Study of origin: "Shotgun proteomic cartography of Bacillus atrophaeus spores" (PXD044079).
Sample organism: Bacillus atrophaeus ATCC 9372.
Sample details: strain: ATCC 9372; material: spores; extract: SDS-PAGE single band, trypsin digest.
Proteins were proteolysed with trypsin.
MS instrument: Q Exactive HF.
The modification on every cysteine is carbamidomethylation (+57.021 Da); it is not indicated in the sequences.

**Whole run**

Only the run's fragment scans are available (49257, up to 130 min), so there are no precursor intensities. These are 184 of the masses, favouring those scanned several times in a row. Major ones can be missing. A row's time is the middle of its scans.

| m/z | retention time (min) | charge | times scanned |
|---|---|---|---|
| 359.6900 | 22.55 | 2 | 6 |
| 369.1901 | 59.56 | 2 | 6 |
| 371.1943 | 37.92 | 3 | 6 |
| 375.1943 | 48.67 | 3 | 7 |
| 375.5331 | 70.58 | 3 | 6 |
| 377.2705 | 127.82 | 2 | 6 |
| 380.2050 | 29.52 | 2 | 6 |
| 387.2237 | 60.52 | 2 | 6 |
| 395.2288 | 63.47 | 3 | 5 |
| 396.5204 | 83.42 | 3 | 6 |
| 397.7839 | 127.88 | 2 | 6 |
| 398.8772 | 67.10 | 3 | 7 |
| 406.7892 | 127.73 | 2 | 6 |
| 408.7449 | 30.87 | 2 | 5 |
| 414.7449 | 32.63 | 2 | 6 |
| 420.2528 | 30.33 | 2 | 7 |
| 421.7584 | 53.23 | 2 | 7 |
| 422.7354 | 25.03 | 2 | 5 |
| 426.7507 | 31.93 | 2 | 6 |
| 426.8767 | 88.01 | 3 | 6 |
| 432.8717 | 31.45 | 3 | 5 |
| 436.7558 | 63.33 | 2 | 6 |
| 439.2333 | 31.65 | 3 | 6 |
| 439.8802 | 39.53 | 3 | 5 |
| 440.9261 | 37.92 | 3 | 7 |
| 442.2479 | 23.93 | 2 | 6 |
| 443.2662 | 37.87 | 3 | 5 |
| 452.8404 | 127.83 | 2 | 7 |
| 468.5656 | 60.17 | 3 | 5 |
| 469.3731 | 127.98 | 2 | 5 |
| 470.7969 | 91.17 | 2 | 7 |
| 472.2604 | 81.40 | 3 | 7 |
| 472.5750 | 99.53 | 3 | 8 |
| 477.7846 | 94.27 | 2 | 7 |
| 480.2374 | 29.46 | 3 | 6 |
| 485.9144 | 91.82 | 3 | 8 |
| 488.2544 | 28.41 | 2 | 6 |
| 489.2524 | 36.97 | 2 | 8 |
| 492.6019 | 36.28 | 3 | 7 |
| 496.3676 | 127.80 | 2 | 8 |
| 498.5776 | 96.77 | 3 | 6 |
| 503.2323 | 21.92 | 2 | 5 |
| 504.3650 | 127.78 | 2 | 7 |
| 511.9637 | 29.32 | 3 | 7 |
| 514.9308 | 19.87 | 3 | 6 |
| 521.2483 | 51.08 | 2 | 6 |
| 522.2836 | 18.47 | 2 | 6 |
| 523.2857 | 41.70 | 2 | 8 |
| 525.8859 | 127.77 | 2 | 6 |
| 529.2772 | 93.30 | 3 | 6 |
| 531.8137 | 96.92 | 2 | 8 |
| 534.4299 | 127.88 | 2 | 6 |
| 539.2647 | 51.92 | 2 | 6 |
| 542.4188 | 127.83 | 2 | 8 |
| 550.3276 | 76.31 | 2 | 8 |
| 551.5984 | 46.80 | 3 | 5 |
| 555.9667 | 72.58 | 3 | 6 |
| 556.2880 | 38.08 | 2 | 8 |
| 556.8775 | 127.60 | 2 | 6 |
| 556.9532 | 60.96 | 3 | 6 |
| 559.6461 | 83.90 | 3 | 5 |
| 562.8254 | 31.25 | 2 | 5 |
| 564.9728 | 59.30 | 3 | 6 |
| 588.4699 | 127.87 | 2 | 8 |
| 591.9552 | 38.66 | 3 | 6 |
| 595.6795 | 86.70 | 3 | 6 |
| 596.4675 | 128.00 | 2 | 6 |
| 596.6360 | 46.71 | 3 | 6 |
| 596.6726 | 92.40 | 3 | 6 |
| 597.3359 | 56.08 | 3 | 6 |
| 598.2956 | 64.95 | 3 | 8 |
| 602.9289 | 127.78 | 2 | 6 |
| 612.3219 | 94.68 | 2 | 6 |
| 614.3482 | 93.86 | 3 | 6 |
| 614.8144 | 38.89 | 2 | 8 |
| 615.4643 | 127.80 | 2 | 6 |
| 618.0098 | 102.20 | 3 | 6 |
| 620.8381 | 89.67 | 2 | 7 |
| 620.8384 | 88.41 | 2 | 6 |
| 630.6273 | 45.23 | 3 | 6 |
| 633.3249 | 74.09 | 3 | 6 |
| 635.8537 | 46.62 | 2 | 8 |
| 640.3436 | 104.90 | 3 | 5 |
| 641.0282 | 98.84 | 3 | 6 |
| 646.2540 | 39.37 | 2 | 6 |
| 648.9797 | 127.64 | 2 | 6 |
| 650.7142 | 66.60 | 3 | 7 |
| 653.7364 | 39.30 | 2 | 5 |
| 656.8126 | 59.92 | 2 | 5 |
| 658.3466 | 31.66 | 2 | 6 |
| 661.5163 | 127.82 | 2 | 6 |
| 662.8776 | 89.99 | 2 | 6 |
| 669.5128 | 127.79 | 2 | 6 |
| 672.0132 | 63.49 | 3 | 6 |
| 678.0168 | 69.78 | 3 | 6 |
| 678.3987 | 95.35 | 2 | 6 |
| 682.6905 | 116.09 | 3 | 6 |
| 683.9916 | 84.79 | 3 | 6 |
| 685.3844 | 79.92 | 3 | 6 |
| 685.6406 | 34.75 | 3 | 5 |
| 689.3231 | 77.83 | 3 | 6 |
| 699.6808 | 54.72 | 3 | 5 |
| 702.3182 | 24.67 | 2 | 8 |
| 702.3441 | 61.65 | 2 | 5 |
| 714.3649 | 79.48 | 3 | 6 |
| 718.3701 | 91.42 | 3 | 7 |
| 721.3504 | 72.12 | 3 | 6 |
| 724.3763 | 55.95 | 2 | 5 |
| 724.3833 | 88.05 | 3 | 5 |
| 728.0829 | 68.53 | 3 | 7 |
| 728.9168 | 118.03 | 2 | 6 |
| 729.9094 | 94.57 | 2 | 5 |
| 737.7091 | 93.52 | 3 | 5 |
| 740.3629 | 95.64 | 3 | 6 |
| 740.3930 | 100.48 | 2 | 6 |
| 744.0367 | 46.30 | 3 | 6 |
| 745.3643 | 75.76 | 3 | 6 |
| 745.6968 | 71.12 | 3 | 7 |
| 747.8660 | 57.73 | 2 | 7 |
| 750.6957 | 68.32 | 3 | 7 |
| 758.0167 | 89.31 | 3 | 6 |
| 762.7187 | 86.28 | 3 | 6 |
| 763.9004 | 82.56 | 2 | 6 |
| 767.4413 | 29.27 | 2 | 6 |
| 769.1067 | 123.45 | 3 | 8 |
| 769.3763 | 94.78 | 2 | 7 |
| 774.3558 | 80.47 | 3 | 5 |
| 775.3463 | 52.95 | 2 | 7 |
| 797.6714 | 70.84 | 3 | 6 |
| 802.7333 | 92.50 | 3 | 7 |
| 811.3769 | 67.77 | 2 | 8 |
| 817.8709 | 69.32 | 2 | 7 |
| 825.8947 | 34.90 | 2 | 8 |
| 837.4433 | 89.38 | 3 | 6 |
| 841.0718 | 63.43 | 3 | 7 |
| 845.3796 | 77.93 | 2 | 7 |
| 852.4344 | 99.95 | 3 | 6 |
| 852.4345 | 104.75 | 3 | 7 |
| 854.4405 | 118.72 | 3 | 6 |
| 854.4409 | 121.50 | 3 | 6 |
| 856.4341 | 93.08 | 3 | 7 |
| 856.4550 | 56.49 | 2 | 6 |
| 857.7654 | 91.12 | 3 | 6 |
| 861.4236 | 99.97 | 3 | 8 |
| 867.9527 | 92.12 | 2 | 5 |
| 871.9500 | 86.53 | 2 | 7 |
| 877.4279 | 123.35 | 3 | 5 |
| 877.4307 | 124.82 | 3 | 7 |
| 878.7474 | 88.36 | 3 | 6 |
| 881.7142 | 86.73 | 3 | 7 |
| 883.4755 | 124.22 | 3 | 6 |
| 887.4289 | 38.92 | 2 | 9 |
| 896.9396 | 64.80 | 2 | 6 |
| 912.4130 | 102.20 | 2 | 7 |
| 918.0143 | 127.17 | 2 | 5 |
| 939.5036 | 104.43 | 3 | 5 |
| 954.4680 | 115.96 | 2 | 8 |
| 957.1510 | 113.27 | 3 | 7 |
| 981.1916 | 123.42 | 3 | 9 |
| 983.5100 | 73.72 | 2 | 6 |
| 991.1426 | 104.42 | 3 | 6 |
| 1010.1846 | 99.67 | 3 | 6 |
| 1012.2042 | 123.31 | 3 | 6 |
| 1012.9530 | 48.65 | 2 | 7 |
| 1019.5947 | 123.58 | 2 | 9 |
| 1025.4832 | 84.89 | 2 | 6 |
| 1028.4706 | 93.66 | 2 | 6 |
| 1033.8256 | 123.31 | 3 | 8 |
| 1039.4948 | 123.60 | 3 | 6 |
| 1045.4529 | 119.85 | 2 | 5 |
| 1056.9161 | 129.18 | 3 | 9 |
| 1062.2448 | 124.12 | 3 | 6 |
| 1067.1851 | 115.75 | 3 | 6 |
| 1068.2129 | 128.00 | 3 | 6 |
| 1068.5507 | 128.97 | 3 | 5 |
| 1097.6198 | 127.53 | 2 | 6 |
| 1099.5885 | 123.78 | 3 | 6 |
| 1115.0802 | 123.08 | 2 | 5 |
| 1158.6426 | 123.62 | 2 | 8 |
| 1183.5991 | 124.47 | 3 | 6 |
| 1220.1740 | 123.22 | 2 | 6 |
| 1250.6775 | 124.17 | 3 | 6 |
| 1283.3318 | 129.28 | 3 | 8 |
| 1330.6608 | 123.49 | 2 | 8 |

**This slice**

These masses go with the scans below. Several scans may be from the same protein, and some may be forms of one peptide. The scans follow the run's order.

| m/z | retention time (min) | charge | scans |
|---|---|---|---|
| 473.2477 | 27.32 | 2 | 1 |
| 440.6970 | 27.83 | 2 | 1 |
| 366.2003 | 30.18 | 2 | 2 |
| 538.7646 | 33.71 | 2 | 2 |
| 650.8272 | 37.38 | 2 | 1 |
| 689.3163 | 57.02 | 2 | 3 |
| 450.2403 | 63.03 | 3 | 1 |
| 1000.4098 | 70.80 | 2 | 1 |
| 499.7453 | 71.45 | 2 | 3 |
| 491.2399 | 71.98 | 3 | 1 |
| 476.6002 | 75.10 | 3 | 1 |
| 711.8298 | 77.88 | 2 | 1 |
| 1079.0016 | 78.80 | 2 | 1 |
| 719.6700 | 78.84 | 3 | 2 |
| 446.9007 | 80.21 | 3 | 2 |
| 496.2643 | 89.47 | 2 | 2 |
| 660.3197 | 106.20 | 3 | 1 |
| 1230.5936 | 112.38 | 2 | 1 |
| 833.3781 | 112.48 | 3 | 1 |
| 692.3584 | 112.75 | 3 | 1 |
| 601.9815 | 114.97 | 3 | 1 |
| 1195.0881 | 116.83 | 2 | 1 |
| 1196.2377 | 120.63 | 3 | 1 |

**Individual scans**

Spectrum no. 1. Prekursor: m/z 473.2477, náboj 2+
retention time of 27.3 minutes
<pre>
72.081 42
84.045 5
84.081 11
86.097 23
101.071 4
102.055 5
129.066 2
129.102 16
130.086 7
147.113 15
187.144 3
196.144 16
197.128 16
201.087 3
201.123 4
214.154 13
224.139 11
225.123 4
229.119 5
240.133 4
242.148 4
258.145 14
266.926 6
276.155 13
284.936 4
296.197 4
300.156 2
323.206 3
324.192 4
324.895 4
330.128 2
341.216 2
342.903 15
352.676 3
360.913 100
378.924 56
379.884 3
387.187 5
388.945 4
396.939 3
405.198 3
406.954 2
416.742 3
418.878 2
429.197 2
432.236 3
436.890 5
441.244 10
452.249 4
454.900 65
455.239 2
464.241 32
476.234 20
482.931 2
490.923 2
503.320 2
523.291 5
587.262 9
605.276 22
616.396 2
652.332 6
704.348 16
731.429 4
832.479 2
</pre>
Peak assignments: 147.113: y1 +K; 276.155: y2 +E; 405.198: y3 +E; 476.234: y4 +A; 605.276: y5 +E; 704.348: y6 +V; 352.676: y6²⁺; 242.148: b2 +QL; 341.216: b3 +V; 129.102: y1-H2O; 130.086: y1-NH3; 258.145: y2-H2O; 387.187: y3-H2O; 587.262: y5-H2O; 224.139: b2-H2O; 225.123: b2-NH3; 323.206: b3-H2O; 324.192: b3-NH3; 452.249: b4-H2O; 523.291: b5-H2O; 652.332: b6-H2O; 101.071: a1; 214.154: a2; 464.241: prec-H2O²⁺; 201.087: int EA; 201.123: int VE-CO; 229.119: int VE; 300.156: int VEA; 330.128: int EAE; 429.197: int VEAE; 72.081: immonium V; 84.045: immonium E-H2O; 84.081: immonium K-NH3; 86.097: immonium L/I; 102.055: immonium E
Top candidate: QLVEAEEK (firm, 99%)
From: Adenylosuccinate lyase (BATR1942_00745, A0ABM5LTJ1)

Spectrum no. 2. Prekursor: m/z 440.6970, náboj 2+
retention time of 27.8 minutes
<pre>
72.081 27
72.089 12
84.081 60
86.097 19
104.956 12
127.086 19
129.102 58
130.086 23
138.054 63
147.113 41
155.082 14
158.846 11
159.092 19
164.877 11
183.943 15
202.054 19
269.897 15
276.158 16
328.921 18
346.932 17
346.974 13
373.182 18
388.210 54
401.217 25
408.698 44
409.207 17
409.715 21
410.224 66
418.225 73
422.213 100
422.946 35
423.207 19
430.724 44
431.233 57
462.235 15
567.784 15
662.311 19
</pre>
Peak assignments: 147.113: y1 +K; 276.158: y2 +E; 462.235: y3 +W; 662.311: y5 +EA; 129.102: y1-H2O; 130.086: y1-NH3; 155.082: b2-CH4SO; 408.698: prec-CH4SO²⁺; 84.081: immonium K-NH3; 159.092: immonium W
Top candidate: AM(+15.99)EAWEK (good, 90%)
From: Adenylosuccinate lyase (BATR1942_00745, A0ABM5LTJ1)

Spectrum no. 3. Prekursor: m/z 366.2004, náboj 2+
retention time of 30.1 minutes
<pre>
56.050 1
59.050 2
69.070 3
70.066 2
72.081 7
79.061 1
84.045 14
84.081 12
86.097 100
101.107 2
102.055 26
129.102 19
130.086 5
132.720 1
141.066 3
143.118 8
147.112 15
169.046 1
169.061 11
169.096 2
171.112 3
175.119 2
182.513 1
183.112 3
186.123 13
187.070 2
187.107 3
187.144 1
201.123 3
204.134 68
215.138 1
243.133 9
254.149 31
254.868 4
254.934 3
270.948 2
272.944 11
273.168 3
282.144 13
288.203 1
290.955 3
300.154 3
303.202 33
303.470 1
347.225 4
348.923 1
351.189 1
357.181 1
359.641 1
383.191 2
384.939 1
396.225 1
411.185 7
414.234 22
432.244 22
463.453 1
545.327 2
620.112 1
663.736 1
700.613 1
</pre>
Peak assignments: 147.112: y1 +K; 204.134: y2 +G; 303.202: y3 +V; 432.244: y4 +E; 545.327: y5 +I; 273.168: y5²⁺; 187.070: b2 +EG; 300.154: b3 +I; 129.102: y1-H2O; 130.086: y1-NH3; 186.123: y2-H2O; 187.107: y2-NH3; 414.234: y4-H2O; 169.061: b2-H2O; 282.144: b3-H2O; 411.185: b4-H2O; 102.055: a1; 143.118: int GI-CO; 171.112: int GI; 215.138: int IE-CO; 243.133: int IE; 72.081: immonium V; 84.045: immonium E-H2O; 84.081: immonium K-NH3; 86.097: immonium L/I; 101.107: immonium K
Top candidate: EGIEVGK (firm, 99%)
From: Adenylosuccinate lyase (BATR1942_00745, A0ABM5LTJ1)

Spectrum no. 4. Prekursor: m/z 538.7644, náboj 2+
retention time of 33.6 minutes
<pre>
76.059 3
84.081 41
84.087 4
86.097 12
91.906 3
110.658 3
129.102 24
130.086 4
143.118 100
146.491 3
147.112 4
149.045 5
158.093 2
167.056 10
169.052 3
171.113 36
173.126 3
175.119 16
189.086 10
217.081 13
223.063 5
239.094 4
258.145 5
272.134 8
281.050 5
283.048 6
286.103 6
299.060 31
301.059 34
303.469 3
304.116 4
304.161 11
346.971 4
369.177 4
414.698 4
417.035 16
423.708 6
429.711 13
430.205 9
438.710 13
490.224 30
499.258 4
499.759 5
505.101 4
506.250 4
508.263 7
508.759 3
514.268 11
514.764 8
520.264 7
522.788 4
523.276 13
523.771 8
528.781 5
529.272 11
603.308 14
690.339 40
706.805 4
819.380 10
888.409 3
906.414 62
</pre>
Peak assignments: 175.119: y1 +R; 304.161: y2 +E; 490.224: y4 +GE; 603.308: y5 +L; 690.339: y6 +S; 819.380: y7 +E; 906.414: y8 +S; 171.113: b2 +AV; 258.145: b3 +S; 158.093: y1-NH3; 888.409: y8-H2O; 369.177: b4-H2O; 143.118: a2; 189.086: int SE-CO; 217.081: int SE; 286.103: int SES-H2O; 304.116: int SES; 86.097: immonium L/I
Top candidate: AVSESLGEER (firm, 99%)
From: Adenylosuccinate lyase (BATR1942_00745, A0ABM5LTJ1)

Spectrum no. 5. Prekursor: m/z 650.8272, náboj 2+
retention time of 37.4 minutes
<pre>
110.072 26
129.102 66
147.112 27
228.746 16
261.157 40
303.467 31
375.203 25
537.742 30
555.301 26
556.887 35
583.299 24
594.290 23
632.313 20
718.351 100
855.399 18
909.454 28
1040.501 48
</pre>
Peak assignments: 147.112: y1 +K; 718.351: y7; 855.399: y8 +H; 594.290: y11²⁺ +FNA; 261.157: b2 +LF; 375.203: b3 +N; 583.299: b5 +AH; 909.454: b9; 1040.501: b10 +M; 129.102: y1-H2O; 555.301: a5; 110.072: immonium H
Top candidate: LFNAHPTGAMNK (firm, 99%)
From: succinate dehydrogenase (sdhB, A0ABM5LZN8)

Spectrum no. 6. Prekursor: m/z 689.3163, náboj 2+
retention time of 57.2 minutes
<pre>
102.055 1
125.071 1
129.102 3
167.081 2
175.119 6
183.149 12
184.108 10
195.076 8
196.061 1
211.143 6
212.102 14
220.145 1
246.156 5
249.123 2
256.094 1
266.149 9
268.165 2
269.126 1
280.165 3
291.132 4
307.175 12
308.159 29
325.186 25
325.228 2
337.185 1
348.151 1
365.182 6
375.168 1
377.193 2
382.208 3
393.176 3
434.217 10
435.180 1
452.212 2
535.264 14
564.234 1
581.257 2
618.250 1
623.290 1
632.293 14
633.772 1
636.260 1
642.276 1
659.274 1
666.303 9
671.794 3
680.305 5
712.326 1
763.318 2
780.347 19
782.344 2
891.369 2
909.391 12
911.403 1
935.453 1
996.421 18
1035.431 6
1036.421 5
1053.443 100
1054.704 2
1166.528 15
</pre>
Peak assignments: 175.119: y1 +R; 246.156: y2 +A; 377.193: y3 +M; 434.217: y4 +G; 535.264: y5 +T; 666.303: y6 +M; 780.347: y7 +N; 909.391: y8 +E; 996.421: y9 +S; 1053.443: y10 +G; 1166.528: y11 +I; 632.293: y12²⁺ +P; 212.102: b2 +NP; 325.186: b3 +I; 382.208: b4 +G; 712.326: b7 +SEN; 763.318: y7-NH3; 1035.431: y10-H2O; 1036.421: y10-NH3; 623.290: y12-H2O²⁺; 195.076: b2-NH3; 307.175: b3-H2O; 308.159: b3-NH3; 365.182: b4-NH3; 452.212: b5-NH3; 581.257: b6-NH3; 184.108: a2; 680.305: prec-H2O²⁺; 183.149: int PI-CO; 211.143: int PI; 268.165: int PIG; 102.055: immonium E
Top candidate: NPIGSENMTGMAR (firm, 99%)
From: Adenylosuccinate lyase (BATR1942_00745, A0ABM5LTJ1)

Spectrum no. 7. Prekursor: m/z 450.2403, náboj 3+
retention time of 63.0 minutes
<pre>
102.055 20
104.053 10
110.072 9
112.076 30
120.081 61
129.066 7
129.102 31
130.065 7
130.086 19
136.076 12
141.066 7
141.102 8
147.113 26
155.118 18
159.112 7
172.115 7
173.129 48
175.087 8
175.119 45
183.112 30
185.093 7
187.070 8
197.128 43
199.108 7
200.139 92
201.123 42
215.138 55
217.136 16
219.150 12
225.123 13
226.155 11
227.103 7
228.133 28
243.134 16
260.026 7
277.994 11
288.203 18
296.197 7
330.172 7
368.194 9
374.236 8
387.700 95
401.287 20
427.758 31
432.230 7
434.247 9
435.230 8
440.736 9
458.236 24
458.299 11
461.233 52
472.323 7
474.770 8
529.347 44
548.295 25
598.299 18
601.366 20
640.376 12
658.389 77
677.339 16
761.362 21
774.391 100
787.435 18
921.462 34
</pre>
Peak assignments: 175.119: y1 +R; 434.247: y3 +MK; 548.295: y4 +N; 677.339: y5 +E; 774.391: y6 +P; 387.700: y6²⁺; 921.462: y7 +F; 461.233: y7²⁺; 228.133: b2 +NL; 330.172: y5-H2O²⁺; 200.139: a2; 102.055: immonium E; 104.053: immonium M; 120.081: immonium F
Top candidate: NLTVFPENMKR (firm, 99%)
From: Adenylosuccinate lyase (BATR1942_00745, A0ABM5LTJ1)

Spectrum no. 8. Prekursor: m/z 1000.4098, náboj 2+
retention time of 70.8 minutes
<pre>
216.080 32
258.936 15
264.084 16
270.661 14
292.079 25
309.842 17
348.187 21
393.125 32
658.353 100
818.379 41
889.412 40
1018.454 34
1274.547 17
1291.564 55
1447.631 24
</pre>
Peak assignments: 348.187: y3 +NSK; 658.353: y6 +PNV; 818.379: y7 +C; 889.412: y8 +A; 1018.454: y9 +E; 1291.564: y11 +CL; 292.079: b2 +CM; 393.125: b3 +T; 1274.547: y11-NH3; 264.084: a2
Top candidate: CMTCGVCLEACPNVNSK (firm, 99%)
From: succinate dehydrogenase (sdhB, A0ABM5LZN8)

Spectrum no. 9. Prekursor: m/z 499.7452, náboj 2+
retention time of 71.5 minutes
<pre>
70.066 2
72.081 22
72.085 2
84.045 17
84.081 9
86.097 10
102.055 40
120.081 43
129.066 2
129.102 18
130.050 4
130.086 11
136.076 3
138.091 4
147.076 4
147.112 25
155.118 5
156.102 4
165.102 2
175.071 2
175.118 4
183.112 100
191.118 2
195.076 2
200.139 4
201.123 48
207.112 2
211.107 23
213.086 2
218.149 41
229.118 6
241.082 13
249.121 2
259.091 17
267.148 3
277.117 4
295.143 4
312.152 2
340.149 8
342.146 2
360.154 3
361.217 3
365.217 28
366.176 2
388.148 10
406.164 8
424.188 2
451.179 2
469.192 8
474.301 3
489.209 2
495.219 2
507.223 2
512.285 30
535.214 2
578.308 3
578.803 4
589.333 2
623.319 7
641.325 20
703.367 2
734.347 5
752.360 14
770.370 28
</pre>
Peak assignments: 147.112: y1 +K; 218.149: y2 +A; 365.217: y3 +F; 512.285: y4 +F; 641.325: y5 +E; 770.370: y6 +E; 229.118: b2 +EV; 129.102: y1-H2O; 130.086: y1-NH3; 200.139: y2-H2O; 623.319: y5-H2O; 752.360: y6-H2O; 211.107: b2-H2O; 340.149: b3-H2O; 469.192: b4-H2O; 102.055: a1; 201.123: a2; 241.082: int EE-H2O; 249.121: int EF-CO; 259.091: int EE; 267.148: int FF-CO; 277.117: int EF; 295.143: int FF; 424.188: int EFF; 495.219: int EFFA; 72.081: immonium V; 84.045: immonium E-H2O; 84.081: immonium K-NH3; 120.081: immonium F
Top candidate: EVEEFFAK (firm, 99%)
From: Adenylosuccinate lyase (BATR1942_00745, A0ABM5LTJ1)

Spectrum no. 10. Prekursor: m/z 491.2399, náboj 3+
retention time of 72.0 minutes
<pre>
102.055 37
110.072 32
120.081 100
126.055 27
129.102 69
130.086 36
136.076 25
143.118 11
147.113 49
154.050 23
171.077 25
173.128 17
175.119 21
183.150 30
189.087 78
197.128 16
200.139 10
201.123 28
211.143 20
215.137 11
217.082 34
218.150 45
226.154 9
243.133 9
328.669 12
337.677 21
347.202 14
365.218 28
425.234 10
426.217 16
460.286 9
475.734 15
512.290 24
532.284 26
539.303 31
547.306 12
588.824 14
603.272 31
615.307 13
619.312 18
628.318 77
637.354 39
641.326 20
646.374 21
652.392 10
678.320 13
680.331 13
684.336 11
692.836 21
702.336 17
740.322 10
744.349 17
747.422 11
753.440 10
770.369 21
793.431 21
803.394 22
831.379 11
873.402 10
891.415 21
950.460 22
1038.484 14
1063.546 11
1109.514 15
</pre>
Compared with scan 9, the neutral mass is about 473.22 Da heavier. Shared peaks include scan 9's y1, y2, y3, y4, y5 and y6. Shifted by that mass: scan 9's b2 to 702.336 (b6 here).
Peak assignments: 147.113: y1 +K; 218.150: y2 +A; 365.218: y3 +F; 512.290: y4 +F; 641.326: y5 +E; 770.369: y6 +E; 628.318: y10²⁺; 692.836: y11²⁺ +E; 217.082: b2 +SE; 603.272: b5 +TRE; 702.336: b6 +V; 831.379: b7 +E; 129.102: y1-H2O; 130.086: y1-NH3; 200.139: y2-H2O; 201.123: y2-NH3; 426.217: y7-H2O²⁺; 619.312: y10-H2O²⁺; 684.336: b6-H2O; 189.087: a2; 102.055: immonium E; 120.081: immonium F
Top candidate: SETREVEEFFAK (firm, 99%)
From: Adenylosuccinate lyase (BATR1942_00745, A0ABM5LTJ1)

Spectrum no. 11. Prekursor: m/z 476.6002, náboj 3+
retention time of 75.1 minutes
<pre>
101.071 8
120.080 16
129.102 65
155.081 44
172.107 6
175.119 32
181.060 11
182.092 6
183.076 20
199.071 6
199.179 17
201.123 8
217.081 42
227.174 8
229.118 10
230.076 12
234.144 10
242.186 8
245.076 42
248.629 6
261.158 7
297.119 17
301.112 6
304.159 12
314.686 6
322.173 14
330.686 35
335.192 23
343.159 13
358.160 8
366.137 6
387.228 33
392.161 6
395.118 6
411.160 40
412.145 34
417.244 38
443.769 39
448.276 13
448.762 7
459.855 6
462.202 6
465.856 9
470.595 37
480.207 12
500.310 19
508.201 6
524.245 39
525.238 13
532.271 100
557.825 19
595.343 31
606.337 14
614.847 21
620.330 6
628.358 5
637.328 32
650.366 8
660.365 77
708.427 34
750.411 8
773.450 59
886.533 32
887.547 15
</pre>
Peak assignments: 175.119: y1 +R; 304.159: y2 +E; 417.244: y3 +I; 532.271: y4 +D; 660.365: y5 +K; 330.686: y5²⁺; 773.450: y6 +L; 387.228: y6²⁺; 886.533: y7 +L; 443.769: y7²⁺; 500.310: y8²⁺ +I; 557.825: y9²⁺ +D; 614.847: y10²⁺ +N; 650.366: y11²⁺ +A; 448.762: b8²⁺; 322.173: y5-NH3²⁺; 606.337: y10-NH3²⁺; 182.092: b2-H2O; 183.076: b2-NH3; 297.119: b3-NH3; 411.160: b4-H2O; 412.145: b4-NH3; 524.245: b5-H2O; 637.328: b6-H2O; 750.411: b7-H2O; 101.071: a1; 172.107: a2; 470.595: prec-H2O³⁺; 199.179: int IL-CO; 201.123: int DI-CO; 227.174: int IL; 229.118: int DI; 230.076: int ND; 242.186: int LK; 301.112: int AND; 343.159: int NDI
Top candidate: QANDILLKDIER (firm, 99%)
From: Adenylosuccinate lyase (BATR1942_00745, A0ABM5LTJ1)
Looks chimeric with: DELFITSK, charge 2, m/z 476.75; its peaks: 234.144: y2; 245.076: b2; 335.192: y3; 358.160: b3; 448.276: y4; 595.343: y5; 708.427: y6

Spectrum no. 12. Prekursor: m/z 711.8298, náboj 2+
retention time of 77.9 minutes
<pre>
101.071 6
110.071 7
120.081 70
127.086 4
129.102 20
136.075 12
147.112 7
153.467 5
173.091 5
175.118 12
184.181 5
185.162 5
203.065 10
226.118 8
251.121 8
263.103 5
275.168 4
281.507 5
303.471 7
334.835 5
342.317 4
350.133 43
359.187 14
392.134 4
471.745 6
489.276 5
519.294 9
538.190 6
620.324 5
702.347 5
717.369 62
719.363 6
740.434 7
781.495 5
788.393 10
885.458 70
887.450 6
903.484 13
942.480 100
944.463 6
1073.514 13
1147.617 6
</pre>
Peak assignments: 175.118: y1 +R; 489.276: y4 +SQV; 717.369: y6 +PM; 359.187: y6²⁺; 885.458: y8 +PA; 942.480: y9 +G; 471.745: y9²⁺; 1073.514: y10 +M; 203.065: b2 +SD; 350.133: b3 +F; 538.190: b5 +MG; 226.118: int GPA; 263.103: int DF; 101.071: immonium Q; 120.081: immonium F
Top candidate: SDFMGPAPMSQVR (firm, 99%)
From: succinate dehydrogenase (sdhB, A0ABM5LZN8)

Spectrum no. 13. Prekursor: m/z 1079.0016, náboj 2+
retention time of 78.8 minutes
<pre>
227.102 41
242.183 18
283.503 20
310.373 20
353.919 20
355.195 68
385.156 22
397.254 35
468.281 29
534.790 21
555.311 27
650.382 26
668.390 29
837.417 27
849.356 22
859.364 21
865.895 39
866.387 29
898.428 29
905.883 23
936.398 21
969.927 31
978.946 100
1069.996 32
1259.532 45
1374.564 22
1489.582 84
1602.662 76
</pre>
Peak assignments: 397.254: y3 +HLK; 837.417: y6 +YNY; 1259.532: y9 +CFD; 1374.564: y10 +D; 1489.582: y11 +D; 1602.662: y12 +I; 865.895: y13²⁺ +K; 978.946: y15²⁺ +PE; 555.311: b5; 668.390: b6 +I; 898.428: b8 +DD; 242.183: y2-H2O; 969.927: y15-H2O²⁺; 650.382: b6-H2O; 1069.996: prec-H2O²⁺; 227.102: int PE; 355.195: int PEK
Top candidate: LSPEKIDDCFDYNYHLK (firm, 99%)
From: Adenylosuccinate lyase (BATR1942_00745, A0ABM5LTJ1)

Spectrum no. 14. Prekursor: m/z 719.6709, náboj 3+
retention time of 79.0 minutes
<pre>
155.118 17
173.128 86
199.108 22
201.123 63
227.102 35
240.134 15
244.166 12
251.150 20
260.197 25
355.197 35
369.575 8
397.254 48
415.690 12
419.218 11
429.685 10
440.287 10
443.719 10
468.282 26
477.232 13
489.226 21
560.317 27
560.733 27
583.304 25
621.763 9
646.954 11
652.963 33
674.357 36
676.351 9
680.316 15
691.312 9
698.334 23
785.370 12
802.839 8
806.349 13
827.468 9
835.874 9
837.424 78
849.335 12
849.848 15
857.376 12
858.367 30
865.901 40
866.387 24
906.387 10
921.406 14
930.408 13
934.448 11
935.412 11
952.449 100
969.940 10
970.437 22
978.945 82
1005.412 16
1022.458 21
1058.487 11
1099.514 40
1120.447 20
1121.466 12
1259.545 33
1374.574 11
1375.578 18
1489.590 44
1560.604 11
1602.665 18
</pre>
The same neutral mass as scan 13, in a different charge state and at about the same time. The peaks in common include that scan's y3, y6, y9, y10, y11, y12, y13²⁺ and y15²⁺.
Peak assignments: 260.197: y2 +LK; 397.254: y3 +H; 560.317: y4 +Y; 674.357: y5 +N; 837.424: y6 +Y; 419.218: y6²⁺; 952.449: y7 +D; 1099.514: y8 +F; 1259.545: y9 +C; 1374.574: y10 +D; 1489.590: y11 +D; 1602.665: y12 +I; 865.901: y13²⁺ +K; 930.408: y14²⁺ +E; 978.945: y15²⁺ +P; 652.963: y15³⁺; 1022.458: y16²⁺ +S; 201.123: b2 +LS; 1058.487: b9; 934.448: y7-H2O; 935.412: y7-NH3; 621.763: y9-NH3²⁺; 857.376: y13-NH3²⁺; 921.406: y14-H2O²⁺; 969.940: y15-H2O²⁺; 970.437: y15-NH3²⁺; 173.128: a2; 199.108: int PE-CO; 227.102: int PE; 251.150: int HL; 355.197: int PEK; 468.282: int PEKI; 583.304: int PEKID; 698.334: int PEKIDD
Top candidate: LSPEKIDDCFDYNYHLK (firm, 99%)
From: Adenylosuccinate lyase (BATR1942_00745, A0ABM5LTJ1)

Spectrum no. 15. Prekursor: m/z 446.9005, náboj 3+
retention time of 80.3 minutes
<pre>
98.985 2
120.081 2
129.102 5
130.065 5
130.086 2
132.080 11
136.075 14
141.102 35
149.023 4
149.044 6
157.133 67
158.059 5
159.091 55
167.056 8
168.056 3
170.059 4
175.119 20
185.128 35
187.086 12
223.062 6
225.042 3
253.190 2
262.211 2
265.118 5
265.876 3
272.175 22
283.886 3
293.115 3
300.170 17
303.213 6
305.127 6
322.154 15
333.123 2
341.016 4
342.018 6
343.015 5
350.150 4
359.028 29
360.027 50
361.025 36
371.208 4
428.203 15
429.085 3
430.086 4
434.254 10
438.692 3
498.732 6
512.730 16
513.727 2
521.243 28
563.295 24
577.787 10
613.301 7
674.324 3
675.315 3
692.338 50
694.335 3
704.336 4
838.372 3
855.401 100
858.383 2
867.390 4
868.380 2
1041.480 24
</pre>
Peak assignments: 175.119: y1 +R; 303.213: y2 +K; 434.254: y3 +M; 563.295: y4 +E; 692.338: y5 +E; 855.401: y6 +Y; 428.203: y6²⁺; 1041.480: y7 +W; 521.243: y7²⁺; 577.787: y8²⁺ +L; 613.301: y9²⁺ +A; 185.128: b2 +LA; 674.324: y5-H2O; 675.315: y5-NH3; 838.372: y6-NH3; 512.730: y7-NH3²⁺; 157.133: a2; 265.118: int YE-CO; 272.175: int LW-CO; 293.115: int YE; 300.170: int LW; 322.154: int WY-CO; 350.150: int WY; 371.208: int ALW; 136.075: immonium Y; 159.091: immonium W
Top candidate: LALWYEEMKR (firm, 99%)
From: Adenylosuccinate lyase (BATR1942_00745, A0ABM5LTJ1)

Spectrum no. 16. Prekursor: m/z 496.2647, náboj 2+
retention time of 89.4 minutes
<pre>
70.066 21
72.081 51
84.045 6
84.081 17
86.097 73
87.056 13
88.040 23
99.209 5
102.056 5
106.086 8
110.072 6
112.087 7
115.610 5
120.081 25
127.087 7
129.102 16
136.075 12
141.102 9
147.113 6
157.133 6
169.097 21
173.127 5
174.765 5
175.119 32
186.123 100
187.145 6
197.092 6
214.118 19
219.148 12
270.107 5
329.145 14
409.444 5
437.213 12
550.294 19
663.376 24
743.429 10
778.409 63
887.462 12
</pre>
Peak assignments: 175.119: y1 +R; 437.213: y3 +FD; 550.294: y4 +I; 663.376: y5 +L; 778.409: y6 +D; 214.118: b2 +NV; 329.145: b3 +D; 197.092: b2-NH3; 87.056: a1; 186.123: a2; 72.081: immonium V; 86.097: immonium L/I; 88.040: immonium D; 112.087: immonium R-NH3; 120.081: immonium F
Top candidate: NVDLIFDR (firm, 99%)
From: Adenylosuccinate lyase (BATR1942_00745, A0ABM5LTJ1)

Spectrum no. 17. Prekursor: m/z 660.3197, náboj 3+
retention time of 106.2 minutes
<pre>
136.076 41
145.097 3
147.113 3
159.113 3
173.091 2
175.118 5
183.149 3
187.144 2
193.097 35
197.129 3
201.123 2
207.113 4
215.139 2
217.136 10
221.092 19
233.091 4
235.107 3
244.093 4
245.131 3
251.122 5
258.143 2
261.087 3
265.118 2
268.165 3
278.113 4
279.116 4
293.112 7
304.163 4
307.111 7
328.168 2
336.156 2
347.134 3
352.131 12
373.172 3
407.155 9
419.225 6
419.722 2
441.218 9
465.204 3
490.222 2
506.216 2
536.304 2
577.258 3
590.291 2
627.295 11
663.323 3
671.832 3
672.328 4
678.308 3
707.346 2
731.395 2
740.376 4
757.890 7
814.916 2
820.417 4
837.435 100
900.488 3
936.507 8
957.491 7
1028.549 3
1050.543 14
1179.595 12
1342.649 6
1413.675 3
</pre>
Peak assignments: 175.118: y1 +R; 304.163: y2 +E; 441.218: y3 +H; 627.295: y4 +W; 740.376: y5 +L; 837.435: y6 +P; 419.225: y6²⁺; 936.507: y7 +V; 1050.543: y8 +N; 1179.595: y9 +E; 590.291: y9²⁺; 1342.649: y10 +Y; 671.832: y10²⁺; 1413.675: y11 +A; 707.346: y11²⁺; 221.092: b2 +GY; 352.131: b3 +M; 820.417: y6-NH3; 663.323: y10-NH3²⁺; 193.097: a2; 145.097: int TA-CO; 173.091: int TA; 187.144: int LT-CO; 197.129: int VP; 207.113: int AY-CO; 215.139: int LT; 217.136: int ML-CO; 235.107: int AY; 244.093: int EN; 245.131: int ML; 265.118: int YE-CO; 293.112: int YE; 336.156: int TAY; 407.155: int YEN; 136.076: immonium Y; 672.328: y10²⁺ iso1
Top candidate: GYMLTAYENVPLWHER (firm, 99%)
From: Adenylosuccinate lyase (BATR1942_00745, A0ABM5LTJ1)

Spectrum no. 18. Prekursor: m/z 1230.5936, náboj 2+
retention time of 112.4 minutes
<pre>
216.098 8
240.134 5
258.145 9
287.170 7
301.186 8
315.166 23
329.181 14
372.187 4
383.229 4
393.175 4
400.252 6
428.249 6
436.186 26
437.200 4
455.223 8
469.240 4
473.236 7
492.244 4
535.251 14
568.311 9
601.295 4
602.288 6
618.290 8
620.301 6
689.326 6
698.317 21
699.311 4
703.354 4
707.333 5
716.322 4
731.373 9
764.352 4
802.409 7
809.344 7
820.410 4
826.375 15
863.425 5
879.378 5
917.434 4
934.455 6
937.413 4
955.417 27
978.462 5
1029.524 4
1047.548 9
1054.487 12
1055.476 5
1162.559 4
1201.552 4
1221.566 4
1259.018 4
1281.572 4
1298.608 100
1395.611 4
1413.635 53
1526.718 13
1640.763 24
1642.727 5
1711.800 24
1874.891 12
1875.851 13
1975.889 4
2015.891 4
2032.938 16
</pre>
Peak assignments: 436.186: y3 +CEK; 535.251: y4 +V; 698.317: y5 +Y; 826.375: y6 +Q; 955.417: y7 +E; 1054.487: y8 +V; 1201.552: y9 +F; 1298.608: y10 +P; 1413.635: y11 +D; 1526.718: y12 +I; 1640.763: y13 +N; 1711.800: y14 +A; 1975.889: y16 +TY; 2032.938: y17 +G; 258.145: b3 +ISG; 329.181: b4 +A; 428.249: b5 +V; 820.410: b9; 934.455: b10 +N; 1047.548: b11 +I; 1162.559: b12 +D; 809.344: y6-NH3; 937.413: y7-H2O; 1281.572: y10-NH3; 1395.611: y11-H2O; 2015.891: y17-NH3; 240.134: b3-H2O; 568.311: b7-H2O; 731.373: b8-H2O; 802.409: b9-H2O; 917.434: b10-NH3; 1029.524: b11-H2O; 301.186: a4; 400.252: a5; 216.098: int SGA; 315.166: int SGAV; 393.175: int GTYA; 473.236: int IDPF; 601.295: int PFVEQ
Top candidate: ISGAVGTYANIDPFVEQYVCEK (firm, 99%)
From: Adenylosuccinate lyase (BATR1942_00745, A0ABM5LTJ1)

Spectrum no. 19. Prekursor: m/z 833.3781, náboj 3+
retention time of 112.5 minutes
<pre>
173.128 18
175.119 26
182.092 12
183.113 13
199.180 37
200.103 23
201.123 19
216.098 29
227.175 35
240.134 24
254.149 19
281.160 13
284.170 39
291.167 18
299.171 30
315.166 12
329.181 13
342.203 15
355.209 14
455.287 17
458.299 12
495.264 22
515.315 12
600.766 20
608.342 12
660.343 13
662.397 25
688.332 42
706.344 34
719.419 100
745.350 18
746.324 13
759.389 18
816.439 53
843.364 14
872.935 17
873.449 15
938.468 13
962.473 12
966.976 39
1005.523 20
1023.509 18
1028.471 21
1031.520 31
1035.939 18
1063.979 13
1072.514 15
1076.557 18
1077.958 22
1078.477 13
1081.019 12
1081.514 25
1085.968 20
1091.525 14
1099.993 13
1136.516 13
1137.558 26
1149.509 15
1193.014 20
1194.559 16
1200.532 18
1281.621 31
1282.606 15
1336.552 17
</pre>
Peak assignments: no ion series assigned
Top candidate: no reliable match

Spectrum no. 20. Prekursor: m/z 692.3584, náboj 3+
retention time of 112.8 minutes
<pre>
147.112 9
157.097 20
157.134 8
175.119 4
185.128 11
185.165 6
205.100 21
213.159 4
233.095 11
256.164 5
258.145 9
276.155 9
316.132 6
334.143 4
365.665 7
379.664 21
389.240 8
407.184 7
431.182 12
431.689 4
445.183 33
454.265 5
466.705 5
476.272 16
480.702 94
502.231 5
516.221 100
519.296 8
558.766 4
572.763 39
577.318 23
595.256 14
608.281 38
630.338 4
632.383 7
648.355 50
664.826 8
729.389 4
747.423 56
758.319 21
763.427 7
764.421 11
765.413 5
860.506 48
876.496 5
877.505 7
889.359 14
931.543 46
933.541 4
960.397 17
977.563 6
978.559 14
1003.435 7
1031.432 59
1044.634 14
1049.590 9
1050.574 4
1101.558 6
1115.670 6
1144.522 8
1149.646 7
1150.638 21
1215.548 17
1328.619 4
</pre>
Peak assignments: 147.112: y1 +K; 276.155: y2 +E; 389.240: y3 +I; 476.272: y4 +S; 577.318: y5 +T; 648.355: y6 +A; 747.423: y7 +V; 860.506: y8 +L; 931.543: y9 +A; 1044.634: y10 +L; 1115.670: y11 +A; 205.100: b3²⁺ +DRH; 595.256: b5 +AD; 758.319: b6 +Y; 379.664: b6²⁺; 889.359: b7 +M; 445.183: b7²⁺; 960.397: b8 +A; 480.702: b8²⁺; 1031.432: b9 +A; 516.221: b9²⁺; 1144.522: b10 +L; 572.763: b10²⁺; 1215.548: b11 +A; 608.281: b11²⁺; 664.826: b12²⁺ +L; 258.145: y2-H2O; 630.338: y6-H2O; 1003.435: a9; 157.134: int AL-CO; 185.128: int AL; 185.165: int LV-CO; 213.159: int LV; 256.164: int AAL
Top candidate: DRHADYMAALALVATSIEK (firm, 99%)
From: Adenylosuccinate lyase (BATR1942_00745, A0ABM5LTJ1)

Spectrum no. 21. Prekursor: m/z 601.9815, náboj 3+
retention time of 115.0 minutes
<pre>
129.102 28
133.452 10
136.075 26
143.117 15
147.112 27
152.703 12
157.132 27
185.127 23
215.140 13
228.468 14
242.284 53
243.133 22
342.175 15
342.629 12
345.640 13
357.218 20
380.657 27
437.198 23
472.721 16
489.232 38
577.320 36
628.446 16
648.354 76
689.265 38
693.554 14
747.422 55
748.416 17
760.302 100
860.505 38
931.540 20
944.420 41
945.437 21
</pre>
Relative to scan 20, this peptide measures about 271.13 Da lighter. Recurring here: scan 20's y1, y5, y6, y7, y8 and y9. Moved by the same mass, divided by the ion's charge: scan 20's b8 to 689.265 (b6 here), b9 to 760.302 (b7 here), b9²⁺ to 380.657 (b7²⁺ here), b10²⁺ to 437.198 (b8²⁺ here), b11 to 944.420 (b9 here).
Peak assignments: 147.112: y1 +K; 577.320: y5; 648.354: y6 +A; 747.422: y7 +V; 860.505: y8 +L; 931.540: y9 +A; 689.265: b6; 760.302: b7 +A; 380.657: b7²⁺; 437.198: b8²⁺ +L; 944.420: b9 +A; 472.721: b9²⁺; 129.102: y1-H2O; 157.132: int AL-CO; 185.127: int AL; 215.140: int IE-CO; 243.133: int IE; 136.075: immonium Y
Top candidate: HADYMAALALVATSIEK (firm, 99%)
From: Adenylosuccinate lyase (BATR1942_00745, A0ABM5LTJ1)

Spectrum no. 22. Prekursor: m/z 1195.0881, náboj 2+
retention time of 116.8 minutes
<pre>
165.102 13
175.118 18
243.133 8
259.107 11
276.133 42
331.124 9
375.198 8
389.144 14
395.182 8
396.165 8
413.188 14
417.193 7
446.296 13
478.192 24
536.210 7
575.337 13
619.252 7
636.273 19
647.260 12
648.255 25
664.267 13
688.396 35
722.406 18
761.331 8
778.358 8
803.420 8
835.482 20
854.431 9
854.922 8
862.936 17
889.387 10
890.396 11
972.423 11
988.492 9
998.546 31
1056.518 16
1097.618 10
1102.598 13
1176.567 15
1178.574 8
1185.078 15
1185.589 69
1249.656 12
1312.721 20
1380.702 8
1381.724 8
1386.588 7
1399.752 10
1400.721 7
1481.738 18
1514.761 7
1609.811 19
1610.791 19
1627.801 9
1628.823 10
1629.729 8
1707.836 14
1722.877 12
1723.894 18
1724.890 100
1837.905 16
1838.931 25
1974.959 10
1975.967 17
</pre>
Peak assignments: no ion series assigned
Top candidate: unassigned
A peptide near this m/z would explain some peaks: FQSDWPNNSSQVYLFESLVK, charge 2, m/z 1194.59; its peaks: 276.133: b2; 446.296: y4; 478.192: b4; 575.337: y5; 722.406: y6; 761.331: b6; 1097.618: y9; 1312.721: y11; 1399.752: y12; 1724.890: y15

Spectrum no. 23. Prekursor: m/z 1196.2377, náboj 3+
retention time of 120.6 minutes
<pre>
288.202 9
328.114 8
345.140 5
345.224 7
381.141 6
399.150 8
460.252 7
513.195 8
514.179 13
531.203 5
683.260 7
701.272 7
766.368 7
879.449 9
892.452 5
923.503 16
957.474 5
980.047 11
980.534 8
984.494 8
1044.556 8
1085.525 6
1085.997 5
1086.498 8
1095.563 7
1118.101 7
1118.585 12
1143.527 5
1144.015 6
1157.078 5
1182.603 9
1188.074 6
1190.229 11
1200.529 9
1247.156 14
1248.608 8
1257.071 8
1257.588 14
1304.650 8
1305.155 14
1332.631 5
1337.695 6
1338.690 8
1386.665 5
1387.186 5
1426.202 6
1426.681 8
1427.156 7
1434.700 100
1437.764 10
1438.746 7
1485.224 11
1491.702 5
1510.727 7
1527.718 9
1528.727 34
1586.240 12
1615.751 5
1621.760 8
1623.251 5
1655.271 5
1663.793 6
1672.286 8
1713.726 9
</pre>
Peak assignments: 288.202: y2 +IR; 923.503: y16²⁺; 980.047: y17²⁺ +I; 1044.556: y18²⁺ +E; 1118.101: y19²⁺ +F; 1182.603: y20²⁺ +E; 1247.156: y21²⁺ +E; 1304.650: y22²⁺ +D; 1434.700: y24²⁺ +PY; 1485.224: y25²⁺ +T; 1528.727: y26²⁺ +S; 1586.240: y27²⁺ +D; 1621.760: y28²⁺ +A; 1672.286: y29²⁺ +T; 345.140: b3 +QDT; 531.203: b5 +AD; 1426.202: y24-NH3²⁺; 1663.793: y29-NH3²⁺; 328.114: b3-NH3; 399.150: b4-NH3; 513.195: b5-H2O; 514.179: b5-NH3; 701.272: b7-H2O; 1190.229: prec-H2O³⁺; 1305.155: y22²⁺ iso1
Top candidate: QDTADSTPYDEEFEIGYRPNLNVISALMEIR (good, 90%)
From: succinate dehydrogenase (sdhB, A0ABM5LZN8)

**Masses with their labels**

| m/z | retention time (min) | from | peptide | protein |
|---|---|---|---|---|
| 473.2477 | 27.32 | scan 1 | QLVEAEEK | Adenylosuccinate lyase (A0ABM5LTJ1) |
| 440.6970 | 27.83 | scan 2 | AM(+15.99)EAWEK | Adenylosuccinate lyase (A0ABM5LTJ1) |
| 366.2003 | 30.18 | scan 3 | EGIEVGK | Adenylosuccinate lyase (A0ABM5LTJ1) |
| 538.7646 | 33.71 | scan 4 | AVSESLGEER | Adenylosuccinate lyase (A0ABM5LTJ1) |
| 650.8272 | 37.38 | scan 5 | LFNAHPTGAMNK | sdhB |
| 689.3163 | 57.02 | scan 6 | NPIGSENMTGMAR | Adenylosuccinate lyase (A0ABM5LTJ1) |
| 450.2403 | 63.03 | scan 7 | NLTVFPENMKR | Adenylosuccinate lyase (A0ABM5LTJ1) |
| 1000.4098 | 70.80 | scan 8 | CMTCGVCLEACPNVNSK | sdhB |
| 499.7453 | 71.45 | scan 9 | EVEEFFAK | Adenylosuccinate lyase (A0ABM5LTJ1) |
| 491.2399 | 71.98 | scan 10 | SETREVEEFFAK | Adenylosuccinate lyase (A0ABM5LTJ1) |
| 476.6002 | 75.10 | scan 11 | QANDILLKDIER | Adenylosuccinate lyase (A0ABM5LTJ1) |
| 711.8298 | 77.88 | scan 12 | SDFMGPAPMSQVR | sdhB |
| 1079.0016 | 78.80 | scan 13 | LSPEKIDDCFDYNYHLK | Adenylosuccinate lyase (A0ABM5LTJ1) |
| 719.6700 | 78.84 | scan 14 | LSPEKIDDCFDYNYHLK | Adenylosuccinate lyase (A0ABM5LTJ1) |
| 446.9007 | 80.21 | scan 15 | LALWYEEMKR | Adenylosuccinate lyase (A0ABM5LTJ1) |
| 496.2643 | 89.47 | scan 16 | NVDLIFDR | Adenylosuccinate lyase (A0ABM5LTJ1) |
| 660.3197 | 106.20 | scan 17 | GYMLTAYENVPLWHER | Adenylosuccinate lyase (A0ABM5LTJ1) |
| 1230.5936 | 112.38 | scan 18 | ISGAVGTYANIDPFVEQYVCEK | Adenylosuccinate lyase (A0ABM5LTJ1) |
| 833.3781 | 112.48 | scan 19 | unknown | - |
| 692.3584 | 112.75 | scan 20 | DRHADYMAALALVATSIEK | Adenylosuccinate lyase (A0ABM5LTJ1) |
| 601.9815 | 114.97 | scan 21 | HADYMAALALVATSIEK | Adenylosuccinate lyase (A0ABM5LTJ1) |
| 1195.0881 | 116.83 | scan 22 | unknown | - |
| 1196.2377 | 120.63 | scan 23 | QDTADSTPYDEEFEIGYRPNLNVISALMEIR | sdhB |

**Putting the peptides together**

- Scans 1, 2, 3, 4, 6, 7, 9, 10, 11, 13, 14, 15, 16, 17, 18, 20 and 21: 16 peptides of Adenylosuccinate lyase (BATR1942_00745, A0ABM5LTJ1). These scans cover residues 76-85, 108-119, 154-163, 173-201, 217-235, 246-257, 270-282, 286-301, 333-343, 379-385, 391-398 and 403-427 of its 431 residues.
- Scans 5, 8, 12 and 23: 4 peptides of succinate dehydrogenase (sdhB, A0ABM5LZN8). These scans cover residues 14-44 and 155-196 of its 253 residues.